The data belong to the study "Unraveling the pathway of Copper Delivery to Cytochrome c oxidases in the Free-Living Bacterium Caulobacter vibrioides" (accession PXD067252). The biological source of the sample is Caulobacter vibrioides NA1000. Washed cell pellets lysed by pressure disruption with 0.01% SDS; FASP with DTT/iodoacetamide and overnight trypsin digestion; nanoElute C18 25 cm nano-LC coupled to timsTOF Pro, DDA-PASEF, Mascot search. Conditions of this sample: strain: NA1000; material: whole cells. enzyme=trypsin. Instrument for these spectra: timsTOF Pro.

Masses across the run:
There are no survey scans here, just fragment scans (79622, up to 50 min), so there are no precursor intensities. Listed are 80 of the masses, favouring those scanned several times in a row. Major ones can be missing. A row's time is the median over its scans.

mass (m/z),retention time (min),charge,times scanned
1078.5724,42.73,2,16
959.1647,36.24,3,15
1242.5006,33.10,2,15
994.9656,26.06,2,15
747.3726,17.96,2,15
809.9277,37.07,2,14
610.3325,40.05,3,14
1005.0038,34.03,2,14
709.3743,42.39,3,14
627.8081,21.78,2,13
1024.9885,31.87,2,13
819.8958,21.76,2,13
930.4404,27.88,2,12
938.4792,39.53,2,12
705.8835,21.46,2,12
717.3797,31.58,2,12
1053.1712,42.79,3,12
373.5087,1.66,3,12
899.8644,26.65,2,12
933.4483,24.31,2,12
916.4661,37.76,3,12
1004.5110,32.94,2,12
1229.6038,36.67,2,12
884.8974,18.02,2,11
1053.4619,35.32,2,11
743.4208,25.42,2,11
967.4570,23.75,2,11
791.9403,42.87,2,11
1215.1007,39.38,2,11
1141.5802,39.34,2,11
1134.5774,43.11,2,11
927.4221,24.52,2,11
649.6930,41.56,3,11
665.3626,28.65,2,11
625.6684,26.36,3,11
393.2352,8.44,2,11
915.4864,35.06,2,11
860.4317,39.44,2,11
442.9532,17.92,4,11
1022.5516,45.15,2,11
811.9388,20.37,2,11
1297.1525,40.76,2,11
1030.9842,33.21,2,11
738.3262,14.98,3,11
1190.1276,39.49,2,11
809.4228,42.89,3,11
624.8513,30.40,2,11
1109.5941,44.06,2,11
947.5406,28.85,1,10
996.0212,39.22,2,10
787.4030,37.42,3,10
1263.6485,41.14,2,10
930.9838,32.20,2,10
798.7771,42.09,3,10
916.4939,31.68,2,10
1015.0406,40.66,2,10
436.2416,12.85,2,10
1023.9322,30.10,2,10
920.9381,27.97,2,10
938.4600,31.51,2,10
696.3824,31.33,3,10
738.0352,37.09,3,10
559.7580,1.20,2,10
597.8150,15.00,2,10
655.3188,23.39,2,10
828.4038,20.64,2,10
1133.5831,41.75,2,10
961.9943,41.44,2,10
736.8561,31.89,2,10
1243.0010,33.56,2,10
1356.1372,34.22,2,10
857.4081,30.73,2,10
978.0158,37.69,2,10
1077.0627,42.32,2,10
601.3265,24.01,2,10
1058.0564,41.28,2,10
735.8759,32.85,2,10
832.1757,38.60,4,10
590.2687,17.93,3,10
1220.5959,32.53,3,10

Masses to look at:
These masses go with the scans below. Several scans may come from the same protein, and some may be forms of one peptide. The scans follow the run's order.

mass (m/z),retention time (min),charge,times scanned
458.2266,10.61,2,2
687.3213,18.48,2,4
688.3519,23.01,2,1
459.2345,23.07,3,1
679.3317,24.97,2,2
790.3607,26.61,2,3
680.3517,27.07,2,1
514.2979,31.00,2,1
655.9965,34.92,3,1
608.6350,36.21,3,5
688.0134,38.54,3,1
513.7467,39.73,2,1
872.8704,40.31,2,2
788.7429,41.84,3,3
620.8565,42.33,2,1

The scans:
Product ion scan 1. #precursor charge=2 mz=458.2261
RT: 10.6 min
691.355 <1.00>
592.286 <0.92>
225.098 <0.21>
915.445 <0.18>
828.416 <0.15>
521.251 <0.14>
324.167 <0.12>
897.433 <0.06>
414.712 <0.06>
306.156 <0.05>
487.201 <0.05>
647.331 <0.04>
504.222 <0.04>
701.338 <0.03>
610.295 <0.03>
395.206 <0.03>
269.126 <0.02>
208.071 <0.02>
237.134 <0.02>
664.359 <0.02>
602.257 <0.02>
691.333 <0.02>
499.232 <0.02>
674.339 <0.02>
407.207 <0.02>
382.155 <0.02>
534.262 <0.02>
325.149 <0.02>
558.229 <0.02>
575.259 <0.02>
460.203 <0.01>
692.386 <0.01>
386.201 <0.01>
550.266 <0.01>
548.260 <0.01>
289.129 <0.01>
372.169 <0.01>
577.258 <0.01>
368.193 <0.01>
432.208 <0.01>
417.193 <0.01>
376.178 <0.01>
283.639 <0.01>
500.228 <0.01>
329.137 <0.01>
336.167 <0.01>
Shortlist:
1. SHVANTMR (prob. 0.99)
Protein: Chromosome-partitioning protein ParB (parB, B8GW30)
Matched peaks: 407.21 = y3, 521.25 = y4, 592.29 = y5, 691.36 = y6, 828.42 = y7, 414.71 = y7²⁺, 225.10 = b2, 324.17 = b3, 395.21 = b4, 610.30 = b6, 504.22 = y4-NH3, 575.26 = y5-NH3, 915.45 = prec, 237.13 = internal HV, 386.20 = internal VANT

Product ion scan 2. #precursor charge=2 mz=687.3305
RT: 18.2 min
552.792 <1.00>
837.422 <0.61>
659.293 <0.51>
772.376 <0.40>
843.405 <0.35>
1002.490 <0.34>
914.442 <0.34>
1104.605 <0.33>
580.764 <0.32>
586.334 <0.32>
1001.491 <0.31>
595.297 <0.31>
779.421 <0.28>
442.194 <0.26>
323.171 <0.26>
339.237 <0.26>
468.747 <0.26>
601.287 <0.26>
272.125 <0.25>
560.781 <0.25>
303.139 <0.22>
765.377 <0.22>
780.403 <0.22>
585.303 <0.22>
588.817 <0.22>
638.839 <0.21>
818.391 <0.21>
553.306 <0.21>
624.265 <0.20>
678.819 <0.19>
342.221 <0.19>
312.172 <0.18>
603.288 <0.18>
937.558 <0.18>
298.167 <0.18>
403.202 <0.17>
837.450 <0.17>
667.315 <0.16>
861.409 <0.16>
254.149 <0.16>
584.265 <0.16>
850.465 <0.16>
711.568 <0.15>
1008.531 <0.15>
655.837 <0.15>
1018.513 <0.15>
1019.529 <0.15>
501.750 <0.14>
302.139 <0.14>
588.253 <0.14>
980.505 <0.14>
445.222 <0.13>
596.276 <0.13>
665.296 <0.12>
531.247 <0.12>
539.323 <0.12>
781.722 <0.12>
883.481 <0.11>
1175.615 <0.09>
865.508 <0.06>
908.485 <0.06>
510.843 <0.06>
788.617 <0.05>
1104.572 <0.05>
Shortlist:
1. TAEASAALAEM[+15.9949]HR (prob. 0.99)
Protein: DNA polymerase III subunit alpha (dnaE1, B8GWS6)
Matched peaks: 312.17 = y2, 588.25 = y4, 659.29 = y5, 772.38 = y6, 843.41 = y7, 914.44 = y8, 1001.49 = y9, 601.29 = y11²⁺, 302.14 = b3, 531.25 = b6, 595.30 = y5-CH4SO, 442.19 = b5-H2O, 584.27 = b7-H2O, 678.82 = prec-NH3²⁺, 272.13 = internal AEA, 1002.49 = y9 iso1

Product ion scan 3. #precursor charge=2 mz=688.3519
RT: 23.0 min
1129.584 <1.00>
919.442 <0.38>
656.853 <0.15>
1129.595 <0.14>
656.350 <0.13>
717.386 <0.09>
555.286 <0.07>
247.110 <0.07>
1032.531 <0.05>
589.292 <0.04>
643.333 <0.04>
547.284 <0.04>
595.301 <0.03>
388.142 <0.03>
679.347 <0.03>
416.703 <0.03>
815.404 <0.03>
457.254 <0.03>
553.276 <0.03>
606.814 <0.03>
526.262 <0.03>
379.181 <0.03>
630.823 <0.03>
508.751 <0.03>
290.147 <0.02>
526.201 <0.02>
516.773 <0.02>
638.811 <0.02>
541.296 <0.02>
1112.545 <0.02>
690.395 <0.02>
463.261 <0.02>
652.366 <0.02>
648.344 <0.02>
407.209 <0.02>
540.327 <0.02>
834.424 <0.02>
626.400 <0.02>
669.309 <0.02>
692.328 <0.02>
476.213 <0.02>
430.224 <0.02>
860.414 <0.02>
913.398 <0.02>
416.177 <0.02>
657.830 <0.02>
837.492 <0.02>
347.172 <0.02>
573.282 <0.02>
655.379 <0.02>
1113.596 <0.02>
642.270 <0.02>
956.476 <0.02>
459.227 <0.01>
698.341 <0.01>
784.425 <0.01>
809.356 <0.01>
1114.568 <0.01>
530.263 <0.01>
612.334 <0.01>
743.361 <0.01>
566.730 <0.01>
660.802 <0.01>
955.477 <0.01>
Shortlist:
1. VM[+15.9949]PISDKLEGDR (prob. 0.99)
Protein: Tellurium resistance protein terC (CCNA_03796, A0A0H3CD83)
Matched peaks: 290.15 = y2, 347.17 = y3, 476.21 = y4, 589.29 = y5, 717.39 = y6, 416.70 = y7²⁺, 919.44 = y8, 1032.53 = y9, 516.77 = y9²⁺, 1129.58 = y10, 638.81 = y11²⁺, 247.11 = b2, 457.25 = b4, 815.40 = y7-NH3, 1112.55 = y10-NH3, 606.81 = y11-CH4SO²⁺, 526.26 = b5-H2O, 656.35 = prec-CH4SO²⁺, 679.35 = prec-H2O²⁺, 541.30 = internal PISDK, 656.85 = prec-CH4SO²⁺ iso1

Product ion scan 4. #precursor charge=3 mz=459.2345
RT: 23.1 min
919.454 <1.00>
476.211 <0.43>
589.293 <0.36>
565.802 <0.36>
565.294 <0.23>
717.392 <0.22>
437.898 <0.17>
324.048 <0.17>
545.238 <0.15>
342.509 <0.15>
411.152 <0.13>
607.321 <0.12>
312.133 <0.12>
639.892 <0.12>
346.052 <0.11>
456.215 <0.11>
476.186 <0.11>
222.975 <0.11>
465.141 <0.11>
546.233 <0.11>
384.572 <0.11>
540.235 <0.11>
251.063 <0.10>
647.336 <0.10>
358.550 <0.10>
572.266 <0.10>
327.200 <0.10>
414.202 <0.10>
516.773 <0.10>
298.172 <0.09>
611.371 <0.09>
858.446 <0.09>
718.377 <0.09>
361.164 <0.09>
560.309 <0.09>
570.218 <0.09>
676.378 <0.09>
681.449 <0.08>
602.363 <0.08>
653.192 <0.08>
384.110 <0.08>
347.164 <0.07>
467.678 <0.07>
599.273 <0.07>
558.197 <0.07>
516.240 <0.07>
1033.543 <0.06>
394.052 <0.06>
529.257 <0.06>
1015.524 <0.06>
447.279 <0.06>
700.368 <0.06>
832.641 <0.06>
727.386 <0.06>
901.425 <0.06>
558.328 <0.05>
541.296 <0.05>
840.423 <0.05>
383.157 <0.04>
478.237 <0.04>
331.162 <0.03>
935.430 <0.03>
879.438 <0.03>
Same neutral mass as scan 3, in a different charge state and at about the same time. Recurring here: that scan's y3, y4, y5, y6, y8 and y9²⁺.
Shortlist:
1. VM[+15.9949]PISDKLEGDR (prob. 0.99)
Protein: Tellurium resistance protein terC (CCNA_03796, A0A0H3CD83)
Matched peaks: 347.16 = y3, 476.21 = y4, 589.29 = y5, 717.39 = y6, 919.45 = y8, 516.77 = y9²⁺, 565.29 = y10²⁺, 572.27 = y5-NH3, 700.37 = y6-NH3, 901.43 = y8-H2O, 1015.52 = y9-NH3, 331.16 = internal SDK, 541.30 = internal PISDK

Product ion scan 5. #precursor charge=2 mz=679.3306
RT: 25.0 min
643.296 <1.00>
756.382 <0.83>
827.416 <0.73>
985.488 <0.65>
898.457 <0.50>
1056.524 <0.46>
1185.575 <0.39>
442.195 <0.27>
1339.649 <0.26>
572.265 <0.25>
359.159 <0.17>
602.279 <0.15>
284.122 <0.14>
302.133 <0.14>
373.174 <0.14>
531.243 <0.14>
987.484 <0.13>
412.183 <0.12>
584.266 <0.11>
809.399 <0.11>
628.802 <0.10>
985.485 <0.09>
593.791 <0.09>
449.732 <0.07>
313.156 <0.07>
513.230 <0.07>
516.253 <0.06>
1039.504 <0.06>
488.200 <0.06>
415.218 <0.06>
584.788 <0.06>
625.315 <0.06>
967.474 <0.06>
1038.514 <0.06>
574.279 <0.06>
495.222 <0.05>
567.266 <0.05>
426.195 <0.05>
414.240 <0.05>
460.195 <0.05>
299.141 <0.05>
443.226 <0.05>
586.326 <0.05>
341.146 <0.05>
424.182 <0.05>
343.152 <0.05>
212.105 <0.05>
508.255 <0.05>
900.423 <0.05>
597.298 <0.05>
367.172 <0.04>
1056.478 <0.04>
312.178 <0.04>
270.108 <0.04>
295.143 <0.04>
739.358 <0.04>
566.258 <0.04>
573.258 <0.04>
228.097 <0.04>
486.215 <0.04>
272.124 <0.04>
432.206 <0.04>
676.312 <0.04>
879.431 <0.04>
Compared with scan 2, this peptide measures about 16.00 Da lighter. Shared peaks include scan 2's b3, b6 and y2. Moved by the same mass: that scan's y4 to 572.27, y5 to 643.30, y6 to 756.38, y7 to 827.42, y8 to 898.46.
Shortlist:
1. TAEASAALAEMHR (prob. 0.99)
Protein: DNA polymerase III subunit alpha (dnaE1, B8GWS6)
Matched peaks: 312.18 = y2, 443.23 = y3, 572.27 = y4, 643.30 = y5, 756.38 = y6, 827.42 = y7, 898.46 = y8, 449.73 = y8²⁺, 985.49 = y9, 1056.52 = y10, 1185.58 = y11, 628.80 = y12²⁺, 302.13 = b3, 373.17 = b4, 460.20 = b5, 531.24 = b6, 602.28 = b7, 426.20 = y3-NH3, 739.36 = y6-NH3, 809.40 = y7-H2O, 967.47 = y9-H2O, 1038.51 = y10-H2O, 1039.50 = y10-NH3, 284.12 = b3-H2O, 442.20 = b5-H2O, 513.23 = b6-H2O, 584.27 = b7-H2O, 432.21 = a5, 574.28 = a7, 272.12 = internal AEA

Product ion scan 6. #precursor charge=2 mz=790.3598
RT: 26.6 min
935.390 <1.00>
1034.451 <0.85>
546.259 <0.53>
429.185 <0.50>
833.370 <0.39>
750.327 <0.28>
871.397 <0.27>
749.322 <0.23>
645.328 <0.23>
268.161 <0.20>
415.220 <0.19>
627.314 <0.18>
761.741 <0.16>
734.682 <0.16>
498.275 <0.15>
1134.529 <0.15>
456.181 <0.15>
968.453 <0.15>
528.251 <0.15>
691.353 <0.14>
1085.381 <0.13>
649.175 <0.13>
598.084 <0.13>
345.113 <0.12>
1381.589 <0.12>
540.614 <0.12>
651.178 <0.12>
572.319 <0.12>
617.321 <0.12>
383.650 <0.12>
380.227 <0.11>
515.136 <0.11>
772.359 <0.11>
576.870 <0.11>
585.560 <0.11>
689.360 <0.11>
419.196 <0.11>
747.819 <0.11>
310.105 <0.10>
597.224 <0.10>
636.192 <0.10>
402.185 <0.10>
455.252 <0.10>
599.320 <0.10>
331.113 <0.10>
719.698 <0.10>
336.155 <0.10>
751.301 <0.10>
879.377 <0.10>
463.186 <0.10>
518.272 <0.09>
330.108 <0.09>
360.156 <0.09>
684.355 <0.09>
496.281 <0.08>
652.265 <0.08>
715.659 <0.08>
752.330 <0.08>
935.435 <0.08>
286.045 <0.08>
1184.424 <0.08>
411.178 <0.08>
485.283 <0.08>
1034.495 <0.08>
Shortlist:
1. MESVVVGEPGM[+15.9949]SEGR (prob. 0.90)
Protein: Chromosome-partitioning protein ParB (parB, B8GW30)
Matched peaks: 652.27 = y6, 749.32 = y7, 935.39 = y9, 1034.45 = y10, 546.26 = b5, 645.33 = b6, 330.11 = b3-H2O, 429.19 = b4-H2O, 528.25 = b5-H2O, 627.31 = b6-H2O, 415.22 = internal ESVV

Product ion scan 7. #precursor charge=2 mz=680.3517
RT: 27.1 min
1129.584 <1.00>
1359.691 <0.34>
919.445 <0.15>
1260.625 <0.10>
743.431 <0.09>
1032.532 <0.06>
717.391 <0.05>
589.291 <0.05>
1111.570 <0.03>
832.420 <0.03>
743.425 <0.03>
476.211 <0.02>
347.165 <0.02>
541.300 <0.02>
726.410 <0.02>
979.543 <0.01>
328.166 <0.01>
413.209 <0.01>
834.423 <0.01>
Compared with scan 4, the neutral mass is about 15.99 Da lighter. Recurring here: that scan's y3, y4, y5, y6 and y8.
Shortlist:
1. VMPISDKLEGDR (prob. 0.99)
Protein: Tellurium resistance protein terC (CCNA_03796, A0A0H3CD83)
Matched peaks: 347.17 = y3, 476.21 = y4, 589.29 = y5, 717.39 = y6, 832.42 = y7, 919.45 = y8, 1032.53 = y9, 1129.58 = y10, 1260.63 = y11, 328.17 = b3, 1111.57 = y10-H2O, 1359.69 = prec, 541.30 = internal PISDK

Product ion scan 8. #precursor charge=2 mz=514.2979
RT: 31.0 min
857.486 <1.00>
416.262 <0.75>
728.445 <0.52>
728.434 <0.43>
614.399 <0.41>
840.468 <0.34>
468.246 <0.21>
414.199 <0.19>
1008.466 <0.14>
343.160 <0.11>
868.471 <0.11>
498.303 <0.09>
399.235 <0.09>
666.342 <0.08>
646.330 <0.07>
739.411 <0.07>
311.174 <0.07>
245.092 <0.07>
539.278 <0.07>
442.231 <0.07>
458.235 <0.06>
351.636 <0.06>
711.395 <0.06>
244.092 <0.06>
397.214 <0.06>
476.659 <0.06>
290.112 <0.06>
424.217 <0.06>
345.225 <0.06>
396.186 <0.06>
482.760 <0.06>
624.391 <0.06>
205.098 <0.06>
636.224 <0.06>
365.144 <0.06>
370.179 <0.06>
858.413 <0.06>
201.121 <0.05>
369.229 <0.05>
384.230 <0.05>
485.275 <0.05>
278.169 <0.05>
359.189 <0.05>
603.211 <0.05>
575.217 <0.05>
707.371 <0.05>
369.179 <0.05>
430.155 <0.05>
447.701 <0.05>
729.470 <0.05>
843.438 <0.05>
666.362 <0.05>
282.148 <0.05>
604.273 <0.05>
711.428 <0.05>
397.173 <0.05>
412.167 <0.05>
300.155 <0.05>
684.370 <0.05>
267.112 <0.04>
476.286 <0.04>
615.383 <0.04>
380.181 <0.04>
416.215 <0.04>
Shortlist:
1. AVENVVAGLR (prob. 0.99)
Protein: DNA polymerase III subunit alpha (dnaE1, B8GWS6)
Matched peaks: 345.23 = y3, 416.26 = y4, 614.40 = y6, 728.45 = y7, 857.49 = y8, 300.16 = b3, 414.20 = b4, 399.24 = y4-NH3, 498.30 = y5-NH3, 282.15 = b3-H2O, 396.19 = b4-H2O, 397.17 = b4-NH3, 666.34 = b7-NH3, 244.09 = internal EN, 343.16 = internal VEN, 442.23 = internal VENV

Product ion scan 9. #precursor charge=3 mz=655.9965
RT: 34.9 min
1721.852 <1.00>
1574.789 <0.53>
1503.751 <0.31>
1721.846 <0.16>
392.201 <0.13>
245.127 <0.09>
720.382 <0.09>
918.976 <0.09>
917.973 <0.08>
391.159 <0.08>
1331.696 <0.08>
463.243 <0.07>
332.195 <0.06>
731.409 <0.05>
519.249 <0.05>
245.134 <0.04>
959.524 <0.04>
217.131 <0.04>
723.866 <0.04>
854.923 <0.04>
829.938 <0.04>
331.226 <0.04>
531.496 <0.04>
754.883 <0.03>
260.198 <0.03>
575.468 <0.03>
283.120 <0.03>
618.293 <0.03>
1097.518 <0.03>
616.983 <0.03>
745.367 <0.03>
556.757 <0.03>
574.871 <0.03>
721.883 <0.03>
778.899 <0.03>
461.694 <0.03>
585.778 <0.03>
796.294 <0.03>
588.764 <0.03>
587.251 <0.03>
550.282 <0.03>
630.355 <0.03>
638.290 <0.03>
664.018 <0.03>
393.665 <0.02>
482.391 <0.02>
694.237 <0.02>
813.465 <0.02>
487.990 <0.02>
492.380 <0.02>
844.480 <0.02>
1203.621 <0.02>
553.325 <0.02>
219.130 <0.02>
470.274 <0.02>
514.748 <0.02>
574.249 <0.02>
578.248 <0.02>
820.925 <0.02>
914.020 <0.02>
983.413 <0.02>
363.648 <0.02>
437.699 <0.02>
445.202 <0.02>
Shortlist:
1. MLFAGDKPM[+15.9949]DLTNNAALK (prob. 0.99)
Protein: Tellurium resistance protein terC (CCNA_03796, A0A0H3CD83)
Matched peaks: 260.20 = y2, 630.36 = y6, 731.41 = y7, 844.48 = y8, 959.52 = y9, 1203.62 = y11, 1331.70 = y12, 723.87 = y13²⁺, 1503.75 = y14, 1574.79 = y15, 1721.85 = y16, 917.97 = y17²⁺, 245.13 = b2, 392.20 = b3, 463.24 = b4, 618.29 = b11²⁺, 778.90 = y15-H2O²⁺, 745.37 = b7-H2O, 332.20 = internal LFA, 391.16 = internal FAGD

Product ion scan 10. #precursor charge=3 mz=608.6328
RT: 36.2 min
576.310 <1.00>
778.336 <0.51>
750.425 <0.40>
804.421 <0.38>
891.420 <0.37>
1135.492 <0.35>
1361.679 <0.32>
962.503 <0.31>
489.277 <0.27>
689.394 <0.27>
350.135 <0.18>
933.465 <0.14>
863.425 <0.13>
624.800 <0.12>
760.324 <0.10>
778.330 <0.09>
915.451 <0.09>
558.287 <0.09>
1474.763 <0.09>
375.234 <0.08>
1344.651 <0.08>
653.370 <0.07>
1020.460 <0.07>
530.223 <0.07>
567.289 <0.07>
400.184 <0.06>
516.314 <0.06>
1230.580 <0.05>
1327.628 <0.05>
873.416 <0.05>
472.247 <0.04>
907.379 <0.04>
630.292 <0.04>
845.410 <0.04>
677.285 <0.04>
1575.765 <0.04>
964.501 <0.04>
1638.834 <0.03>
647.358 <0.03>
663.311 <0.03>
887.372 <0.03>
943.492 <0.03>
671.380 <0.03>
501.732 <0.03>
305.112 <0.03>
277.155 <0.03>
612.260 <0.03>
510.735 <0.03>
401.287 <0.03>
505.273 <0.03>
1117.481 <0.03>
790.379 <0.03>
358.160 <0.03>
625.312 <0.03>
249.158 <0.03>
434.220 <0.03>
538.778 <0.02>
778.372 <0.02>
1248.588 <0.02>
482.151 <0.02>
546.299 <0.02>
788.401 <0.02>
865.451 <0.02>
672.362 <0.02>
Shortlist:
1. TFREEDLEDLSNSIR (prob. 0.99)
Protein: Chromosome-partitioning protein ParB (parB, B8GW30)
Matched peaks: 375.23 = y3, 489.28 = y4, 576.31 = y5, 689.39 = y6, 804.42 = y7, 933.47 = y8, 1575.77 = y13, 663.31 = b5, 778.34 = b6, 891.42 = b7, 1020.46 = b8, 510.74 = b8²⁺, 1135.49 = b9, 472.25 = y4-NH3, 671.38 = y6-H2O, 672.36 = y6-NH3, 915.45 = y8-H2O, 760.32 = b6-H2O, 873.42 = b7-H2O, 501.73 = b8-H2O²⁺, 1117.48 = b9-H2O, 863.43 = a7, 358.16 = internal EDL, 530.22 = internal REED
Probably mixed in: GEYIIDGNPDPHDILR [z=3] - 350.14 = b3, 401.29 = y3, 516.31 = y4, 653.37 = y5, 750.43 = y6, 865.45 = y7, 962.50 = y8, 1361.68 = y12, 1474.76 = y13

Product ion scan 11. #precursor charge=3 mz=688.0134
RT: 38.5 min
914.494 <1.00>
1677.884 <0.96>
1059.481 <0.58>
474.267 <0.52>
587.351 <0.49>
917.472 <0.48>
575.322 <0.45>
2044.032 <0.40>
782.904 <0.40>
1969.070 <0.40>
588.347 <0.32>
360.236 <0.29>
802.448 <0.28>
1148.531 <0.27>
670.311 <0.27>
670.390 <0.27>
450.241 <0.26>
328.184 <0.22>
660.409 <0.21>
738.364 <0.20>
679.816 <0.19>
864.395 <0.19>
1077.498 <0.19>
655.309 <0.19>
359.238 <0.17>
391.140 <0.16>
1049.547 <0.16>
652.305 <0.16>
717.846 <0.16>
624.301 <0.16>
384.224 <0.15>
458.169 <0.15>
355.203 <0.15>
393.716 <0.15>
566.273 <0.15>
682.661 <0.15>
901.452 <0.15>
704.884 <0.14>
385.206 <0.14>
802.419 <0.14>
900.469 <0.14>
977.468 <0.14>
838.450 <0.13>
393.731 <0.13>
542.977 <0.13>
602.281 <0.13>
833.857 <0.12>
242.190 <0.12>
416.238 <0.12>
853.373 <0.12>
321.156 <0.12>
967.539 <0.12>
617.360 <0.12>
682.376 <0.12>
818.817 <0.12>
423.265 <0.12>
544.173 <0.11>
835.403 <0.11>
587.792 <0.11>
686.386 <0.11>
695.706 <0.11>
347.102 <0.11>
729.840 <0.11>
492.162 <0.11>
Shortlist:
1. KLFADLPEAC[+57.0215]DNTLDIAR (prob. 0.99)
Protein: DNA polymerase III subunit alpha (dnaE1, B8GWS6)
Matched peaks: 359.24 = y3, 474.27 = y4, 587.35 = y5, 802.45 = y7, 917.47 = y8, 1077.50 = y9, 1148.53 = y10, 242.19 = b2, 575.32 = b5, 914.49 = b8, 450.24 = y8-H2O²⁺, 1059.48 = y9-H2O, 670.39 = b6-H2O, 384.22 = b7-H2O²⁺, 967.54 = b9-H2O, 729.84 = b13-NH3²⁺, 347.10 = internal AC[+57.0215]D, 458.17 = internal PEAC[+57.0215]

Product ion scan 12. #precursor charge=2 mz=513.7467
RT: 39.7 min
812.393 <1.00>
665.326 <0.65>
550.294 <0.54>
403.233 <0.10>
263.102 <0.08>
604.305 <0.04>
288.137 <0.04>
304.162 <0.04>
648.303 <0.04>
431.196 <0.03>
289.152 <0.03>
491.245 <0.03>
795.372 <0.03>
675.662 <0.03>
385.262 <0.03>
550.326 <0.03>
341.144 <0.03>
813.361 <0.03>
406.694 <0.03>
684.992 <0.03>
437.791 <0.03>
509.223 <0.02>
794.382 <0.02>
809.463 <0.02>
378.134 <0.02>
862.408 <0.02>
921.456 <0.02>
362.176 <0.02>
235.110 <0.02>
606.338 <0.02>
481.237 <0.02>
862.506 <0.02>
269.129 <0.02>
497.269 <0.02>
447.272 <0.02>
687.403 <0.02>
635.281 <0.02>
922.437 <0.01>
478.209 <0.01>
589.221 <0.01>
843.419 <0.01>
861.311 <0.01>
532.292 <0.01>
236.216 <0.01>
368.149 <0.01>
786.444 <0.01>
Shortlist:
1. DVFDFVER (prob. 0.99)
Protein: DNA polymerase III subunit alpha (dnaE1, B8GWS6)
Matched peaks: 304.16 = y2, 403.23 = y3, 550.29 = y4, 665.33 = y5, 812.39 = y6, 406.69 = y6²⁺, 362.18 = b3, 532.29 = y4-H2O, 648.30 = y5-NH3, 794.38 = y6-H2O, 795.37 = y6-NH3, 263.10 = internal FD

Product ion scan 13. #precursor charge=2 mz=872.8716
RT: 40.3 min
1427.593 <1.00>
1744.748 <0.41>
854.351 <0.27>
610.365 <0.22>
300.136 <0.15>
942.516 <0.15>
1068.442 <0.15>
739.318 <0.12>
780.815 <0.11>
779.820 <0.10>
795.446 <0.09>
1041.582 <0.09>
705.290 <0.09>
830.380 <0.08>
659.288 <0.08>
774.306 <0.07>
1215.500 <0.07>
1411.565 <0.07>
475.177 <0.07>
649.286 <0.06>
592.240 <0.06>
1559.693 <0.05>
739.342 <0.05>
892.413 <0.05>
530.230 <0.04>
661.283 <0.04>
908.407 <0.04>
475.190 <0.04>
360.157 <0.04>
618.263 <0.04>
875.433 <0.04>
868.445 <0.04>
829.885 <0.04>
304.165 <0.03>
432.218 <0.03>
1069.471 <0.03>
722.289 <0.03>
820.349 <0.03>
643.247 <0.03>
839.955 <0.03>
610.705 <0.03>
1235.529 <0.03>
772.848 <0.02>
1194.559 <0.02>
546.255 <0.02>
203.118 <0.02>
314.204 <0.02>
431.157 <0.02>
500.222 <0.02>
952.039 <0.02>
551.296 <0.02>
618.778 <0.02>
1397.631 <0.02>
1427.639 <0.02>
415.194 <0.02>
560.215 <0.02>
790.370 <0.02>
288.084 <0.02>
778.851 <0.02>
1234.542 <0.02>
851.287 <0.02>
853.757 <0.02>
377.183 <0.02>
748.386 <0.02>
Shortlist:
1. VSMPDFDVDFC[+57.0215]QER (prob. 0.99)
Protein: DNA polymerase III subunit alpha (dnaE1, B8GWS6)
Matched peaks: 304.17 = y2, 432.22 = y3, 592.24 = y4, 739.32 = y5, 854.35 = y6, 1068.44 = y8, 1215.50 = y9, 1427.59 = y11, 779.82 = y12²⁺, 415.19 = b4, 530.23 = b5, 722.29 = y5-NH3, 705.29 = y11-H2O²⁺, 300.14 = b3-H2O, 659.29 = b6-H2O, 774.31 = b7-H2O, 360.16 = internal PDF, 431.16 = internal SMPD
Probably mixed in: YTAGGEQENQGVELTVFGQPAPGLR [z=3] - 610.37 = y6, 795.45 = y8, 942.52 = y9, 1041.58 = y10, 1234.54 = b12

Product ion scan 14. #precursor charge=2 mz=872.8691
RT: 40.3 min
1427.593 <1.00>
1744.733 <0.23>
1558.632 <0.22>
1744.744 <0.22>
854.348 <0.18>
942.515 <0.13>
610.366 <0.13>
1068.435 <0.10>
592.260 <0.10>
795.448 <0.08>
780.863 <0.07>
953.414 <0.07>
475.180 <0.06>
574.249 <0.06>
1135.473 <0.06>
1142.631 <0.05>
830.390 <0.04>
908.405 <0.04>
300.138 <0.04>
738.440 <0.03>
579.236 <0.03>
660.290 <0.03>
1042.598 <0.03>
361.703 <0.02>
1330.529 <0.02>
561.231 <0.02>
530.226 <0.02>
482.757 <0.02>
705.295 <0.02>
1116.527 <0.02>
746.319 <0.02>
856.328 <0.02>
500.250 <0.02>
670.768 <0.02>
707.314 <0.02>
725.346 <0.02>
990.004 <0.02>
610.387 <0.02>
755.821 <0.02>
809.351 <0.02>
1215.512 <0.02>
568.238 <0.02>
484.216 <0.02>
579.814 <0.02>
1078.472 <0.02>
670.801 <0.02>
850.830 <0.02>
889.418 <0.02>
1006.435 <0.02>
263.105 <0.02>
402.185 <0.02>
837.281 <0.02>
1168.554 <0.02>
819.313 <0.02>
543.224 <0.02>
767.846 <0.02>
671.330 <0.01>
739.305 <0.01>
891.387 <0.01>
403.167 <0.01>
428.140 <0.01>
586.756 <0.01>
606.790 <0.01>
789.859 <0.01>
The same precursor as scan 13 and at about the same time. Shared peaks include scan 13's b5, y5, y6, y8, y9 and y11.
Shortlist:
1. VSMPDFDVDFC[+57.0215]QER (prob. 0.99)
Protein: DNA polymerase III subunit alpha (dnaE1, B8GWS6)
Matched peaks: 592.26 = y4, 739.31 = y5, 854.35 = y6, 953.41 = y7, 1068.44 = y8, 1215.51 = y9, 1330.53 = y10, 1427.59 = y11, 1558.63 = y12, 530.23 = b5, 891.39 = b8, 1006.44 = b9, 574.25 = y4-H2O, 705.30 = y11-H2O²⁺, 300.14 = b3-H2O, 1135.47 = b10-H2O, 1744.73 = prec, 263.11 = internal DF, 475.18 = internal PDFD
Probably mixed in: YTAGGEQENQGVELTVFGQPAPGLR [z=3] - 610.37 = y6, 795.45 = y8, 942.52 = y9, 1142.63 = y11

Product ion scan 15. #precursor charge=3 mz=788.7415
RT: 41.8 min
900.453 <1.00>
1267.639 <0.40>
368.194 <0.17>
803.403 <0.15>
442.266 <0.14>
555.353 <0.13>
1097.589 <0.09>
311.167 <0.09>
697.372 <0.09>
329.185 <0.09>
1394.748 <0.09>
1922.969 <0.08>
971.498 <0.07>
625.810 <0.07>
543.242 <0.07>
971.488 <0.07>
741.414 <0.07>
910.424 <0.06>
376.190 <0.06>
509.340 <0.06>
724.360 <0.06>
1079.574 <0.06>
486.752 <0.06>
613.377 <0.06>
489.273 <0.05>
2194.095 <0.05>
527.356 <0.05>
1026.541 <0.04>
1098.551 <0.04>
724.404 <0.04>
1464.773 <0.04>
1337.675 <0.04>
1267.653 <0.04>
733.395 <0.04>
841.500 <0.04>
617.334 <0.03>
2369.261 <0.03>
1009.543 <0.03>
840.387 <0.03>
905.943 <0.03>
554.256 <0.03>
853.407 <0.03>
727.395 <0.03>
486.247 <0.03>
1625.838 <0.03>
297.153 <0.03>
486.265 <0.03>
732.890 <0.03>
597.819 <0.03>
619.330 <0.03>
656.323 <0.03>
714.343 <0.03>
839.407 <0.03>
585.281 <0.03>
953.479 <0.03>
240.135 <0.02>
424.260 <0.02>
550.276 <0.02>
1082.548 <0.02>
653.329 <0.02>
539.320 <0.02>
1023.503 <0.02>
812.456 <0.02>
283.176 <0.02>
Shortlist:
1. GLSALLGEVDAAPAQAPGEQLGGSR (prob. 0.99)
Protein: Chromosome-partitioning protein ParB (parB, B8GW30)
Matched peaks: 376.19 = y4, 489.27 = y5, 617.33 = y6, 803.40 = y8, 900.45 = y9, 971.49 = y10, 486.25 = y10²⁺, 550.28 = y11²⁺, 1267.64 = y13, 1922.97 = y20, 2194.10 = y23, 329.19 = b4, 442.27 = b5, 555.35 = b6, 741.41 = b8, 1026.54 = b11, 1097.59 = b12, 1464.77 = b16, 953.48 = y10-H2O, 625.81 = y13-NH3²⁺, 240.14 = b3-H2O, 311.17 = b4-H2O, 424.26 = b5-H2O, 1079.57 = b12-H2O, 527.36 = a6, 297.15 = internal PAQ, 368.19 = internal APAQ

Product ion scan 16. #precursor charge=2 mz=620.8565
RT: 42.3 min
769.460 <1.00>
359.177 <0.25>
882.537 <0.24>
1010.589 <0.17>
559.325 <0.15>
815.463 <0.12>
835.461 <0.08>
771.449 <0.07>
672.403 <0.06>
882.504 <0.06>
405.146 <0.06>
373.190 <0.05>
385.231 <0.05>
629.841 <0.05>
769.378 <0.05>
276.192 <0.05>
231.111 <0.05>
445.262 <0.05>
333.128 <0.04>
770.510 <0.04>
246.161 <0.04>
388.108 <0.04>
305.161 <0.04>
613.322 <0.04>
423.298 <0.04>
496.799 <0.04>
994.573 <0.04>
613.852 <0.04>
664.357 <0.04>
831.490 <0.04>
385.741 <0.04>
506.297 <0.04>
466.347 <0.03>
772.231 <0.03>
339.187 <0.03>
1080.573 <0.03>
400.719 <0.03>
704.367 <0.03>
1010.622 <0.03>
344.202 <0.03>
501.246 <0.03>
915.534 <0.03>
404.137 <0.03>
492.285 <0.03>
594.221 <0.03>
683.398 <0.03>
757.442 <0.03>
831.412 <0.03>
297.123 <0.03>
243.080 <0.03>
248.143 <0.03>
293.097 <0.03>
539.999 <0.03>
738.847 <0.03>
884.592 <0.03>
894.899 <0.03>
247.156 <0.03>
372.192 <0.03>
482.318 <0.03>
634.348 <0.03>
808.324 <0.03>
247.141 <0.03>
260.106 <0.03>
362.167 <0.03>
Shortlist:
1. VMQLPLGLVDR (prob. 0.99)
Protein: DNA polymerase III subunit alpha (dnaE1, B8GWS6)
Matched peaks: 559.33 = y5, 672.40 = y6, 769.46 = y7, 385.23 = y7²⁺, 882.54 = y8, 1010.59 = y9, 359.18 = b3, 372.19 = y3-NH3, 496.80 = y9-H2O²⁺, 835.46 = b8-NH3, 260.11 = internal MQ, 373.19 = internal MQL

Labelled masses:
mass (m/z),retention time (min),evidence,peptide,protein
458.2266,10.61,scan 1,SHVANTMR,parB
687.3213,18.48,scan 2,TAEASAALAEM[+15.9949]HR,dnaE1
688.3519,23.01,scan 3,VM[+15.9949]PISDKLEGDR,Tellurium resistance protein terC (A0A0H3CD83)
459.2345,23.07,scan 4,VM[+15.9949]PISDKLEGDR,Tellurium resistance protein terC (A0A0H3CD83)
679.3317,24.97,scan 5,TAEASAALAEMHR,dnaE1
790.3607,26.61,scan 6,MESVVVGEPGM[+15.9949]SEGR,parB
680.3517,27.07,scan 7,VMPISDKLEGDR,Tellurium resistance protein terC (A0A0H3CD83)
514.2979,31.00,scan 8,AVENVVAGLR,dnaE1
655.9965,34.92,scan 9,MLFAGDKPM[+15.9949]DLTNNAALK,Tellurium resistance protein terC (A0A0H3CD83)
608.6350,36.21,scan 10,TFREEDLEDLSNSIR,parB
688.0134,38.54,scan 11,KLFADLPEAC[+57.0215]DNTLDIAR,dnaE1
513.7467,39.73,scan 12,DVFDFVER,dnaE1
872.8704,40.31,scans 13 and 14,VSMPDFDVDFC[+57.0215]QER,dnaE1
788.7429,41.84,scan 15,GLSALLGEVDAAPAQAPGEQLGGSR,parB
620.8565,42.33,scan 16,VMQLPLGLVDR,dnaE1

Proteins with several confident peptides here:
- Scans 1, 6, 10 and 15: 4 peptides of Chromosome-partitioning protein ParB (parB, B8GW30). These scans cover residues 1-15, 21-45, 62-76 and 174-181 of its 304 residues.
- Scans 2, 5, 8, 11, 12, 13, 14 and 16: 6 peptides of DNA polymerase III subunit alpha (dnaE1, B8GWS6). These scans cover residues 156-168, 255-272, 400-413, 451-461, 853-860 and 1064-1073 of its 1143 residues.
- Scans 3, 4, 7 and 9: 2 peptides of Tellurium resistance protein terC (CCNA_03796, A0A0H3CD83). These scans cover residues 159-176 and 181-192 of its 336 residues.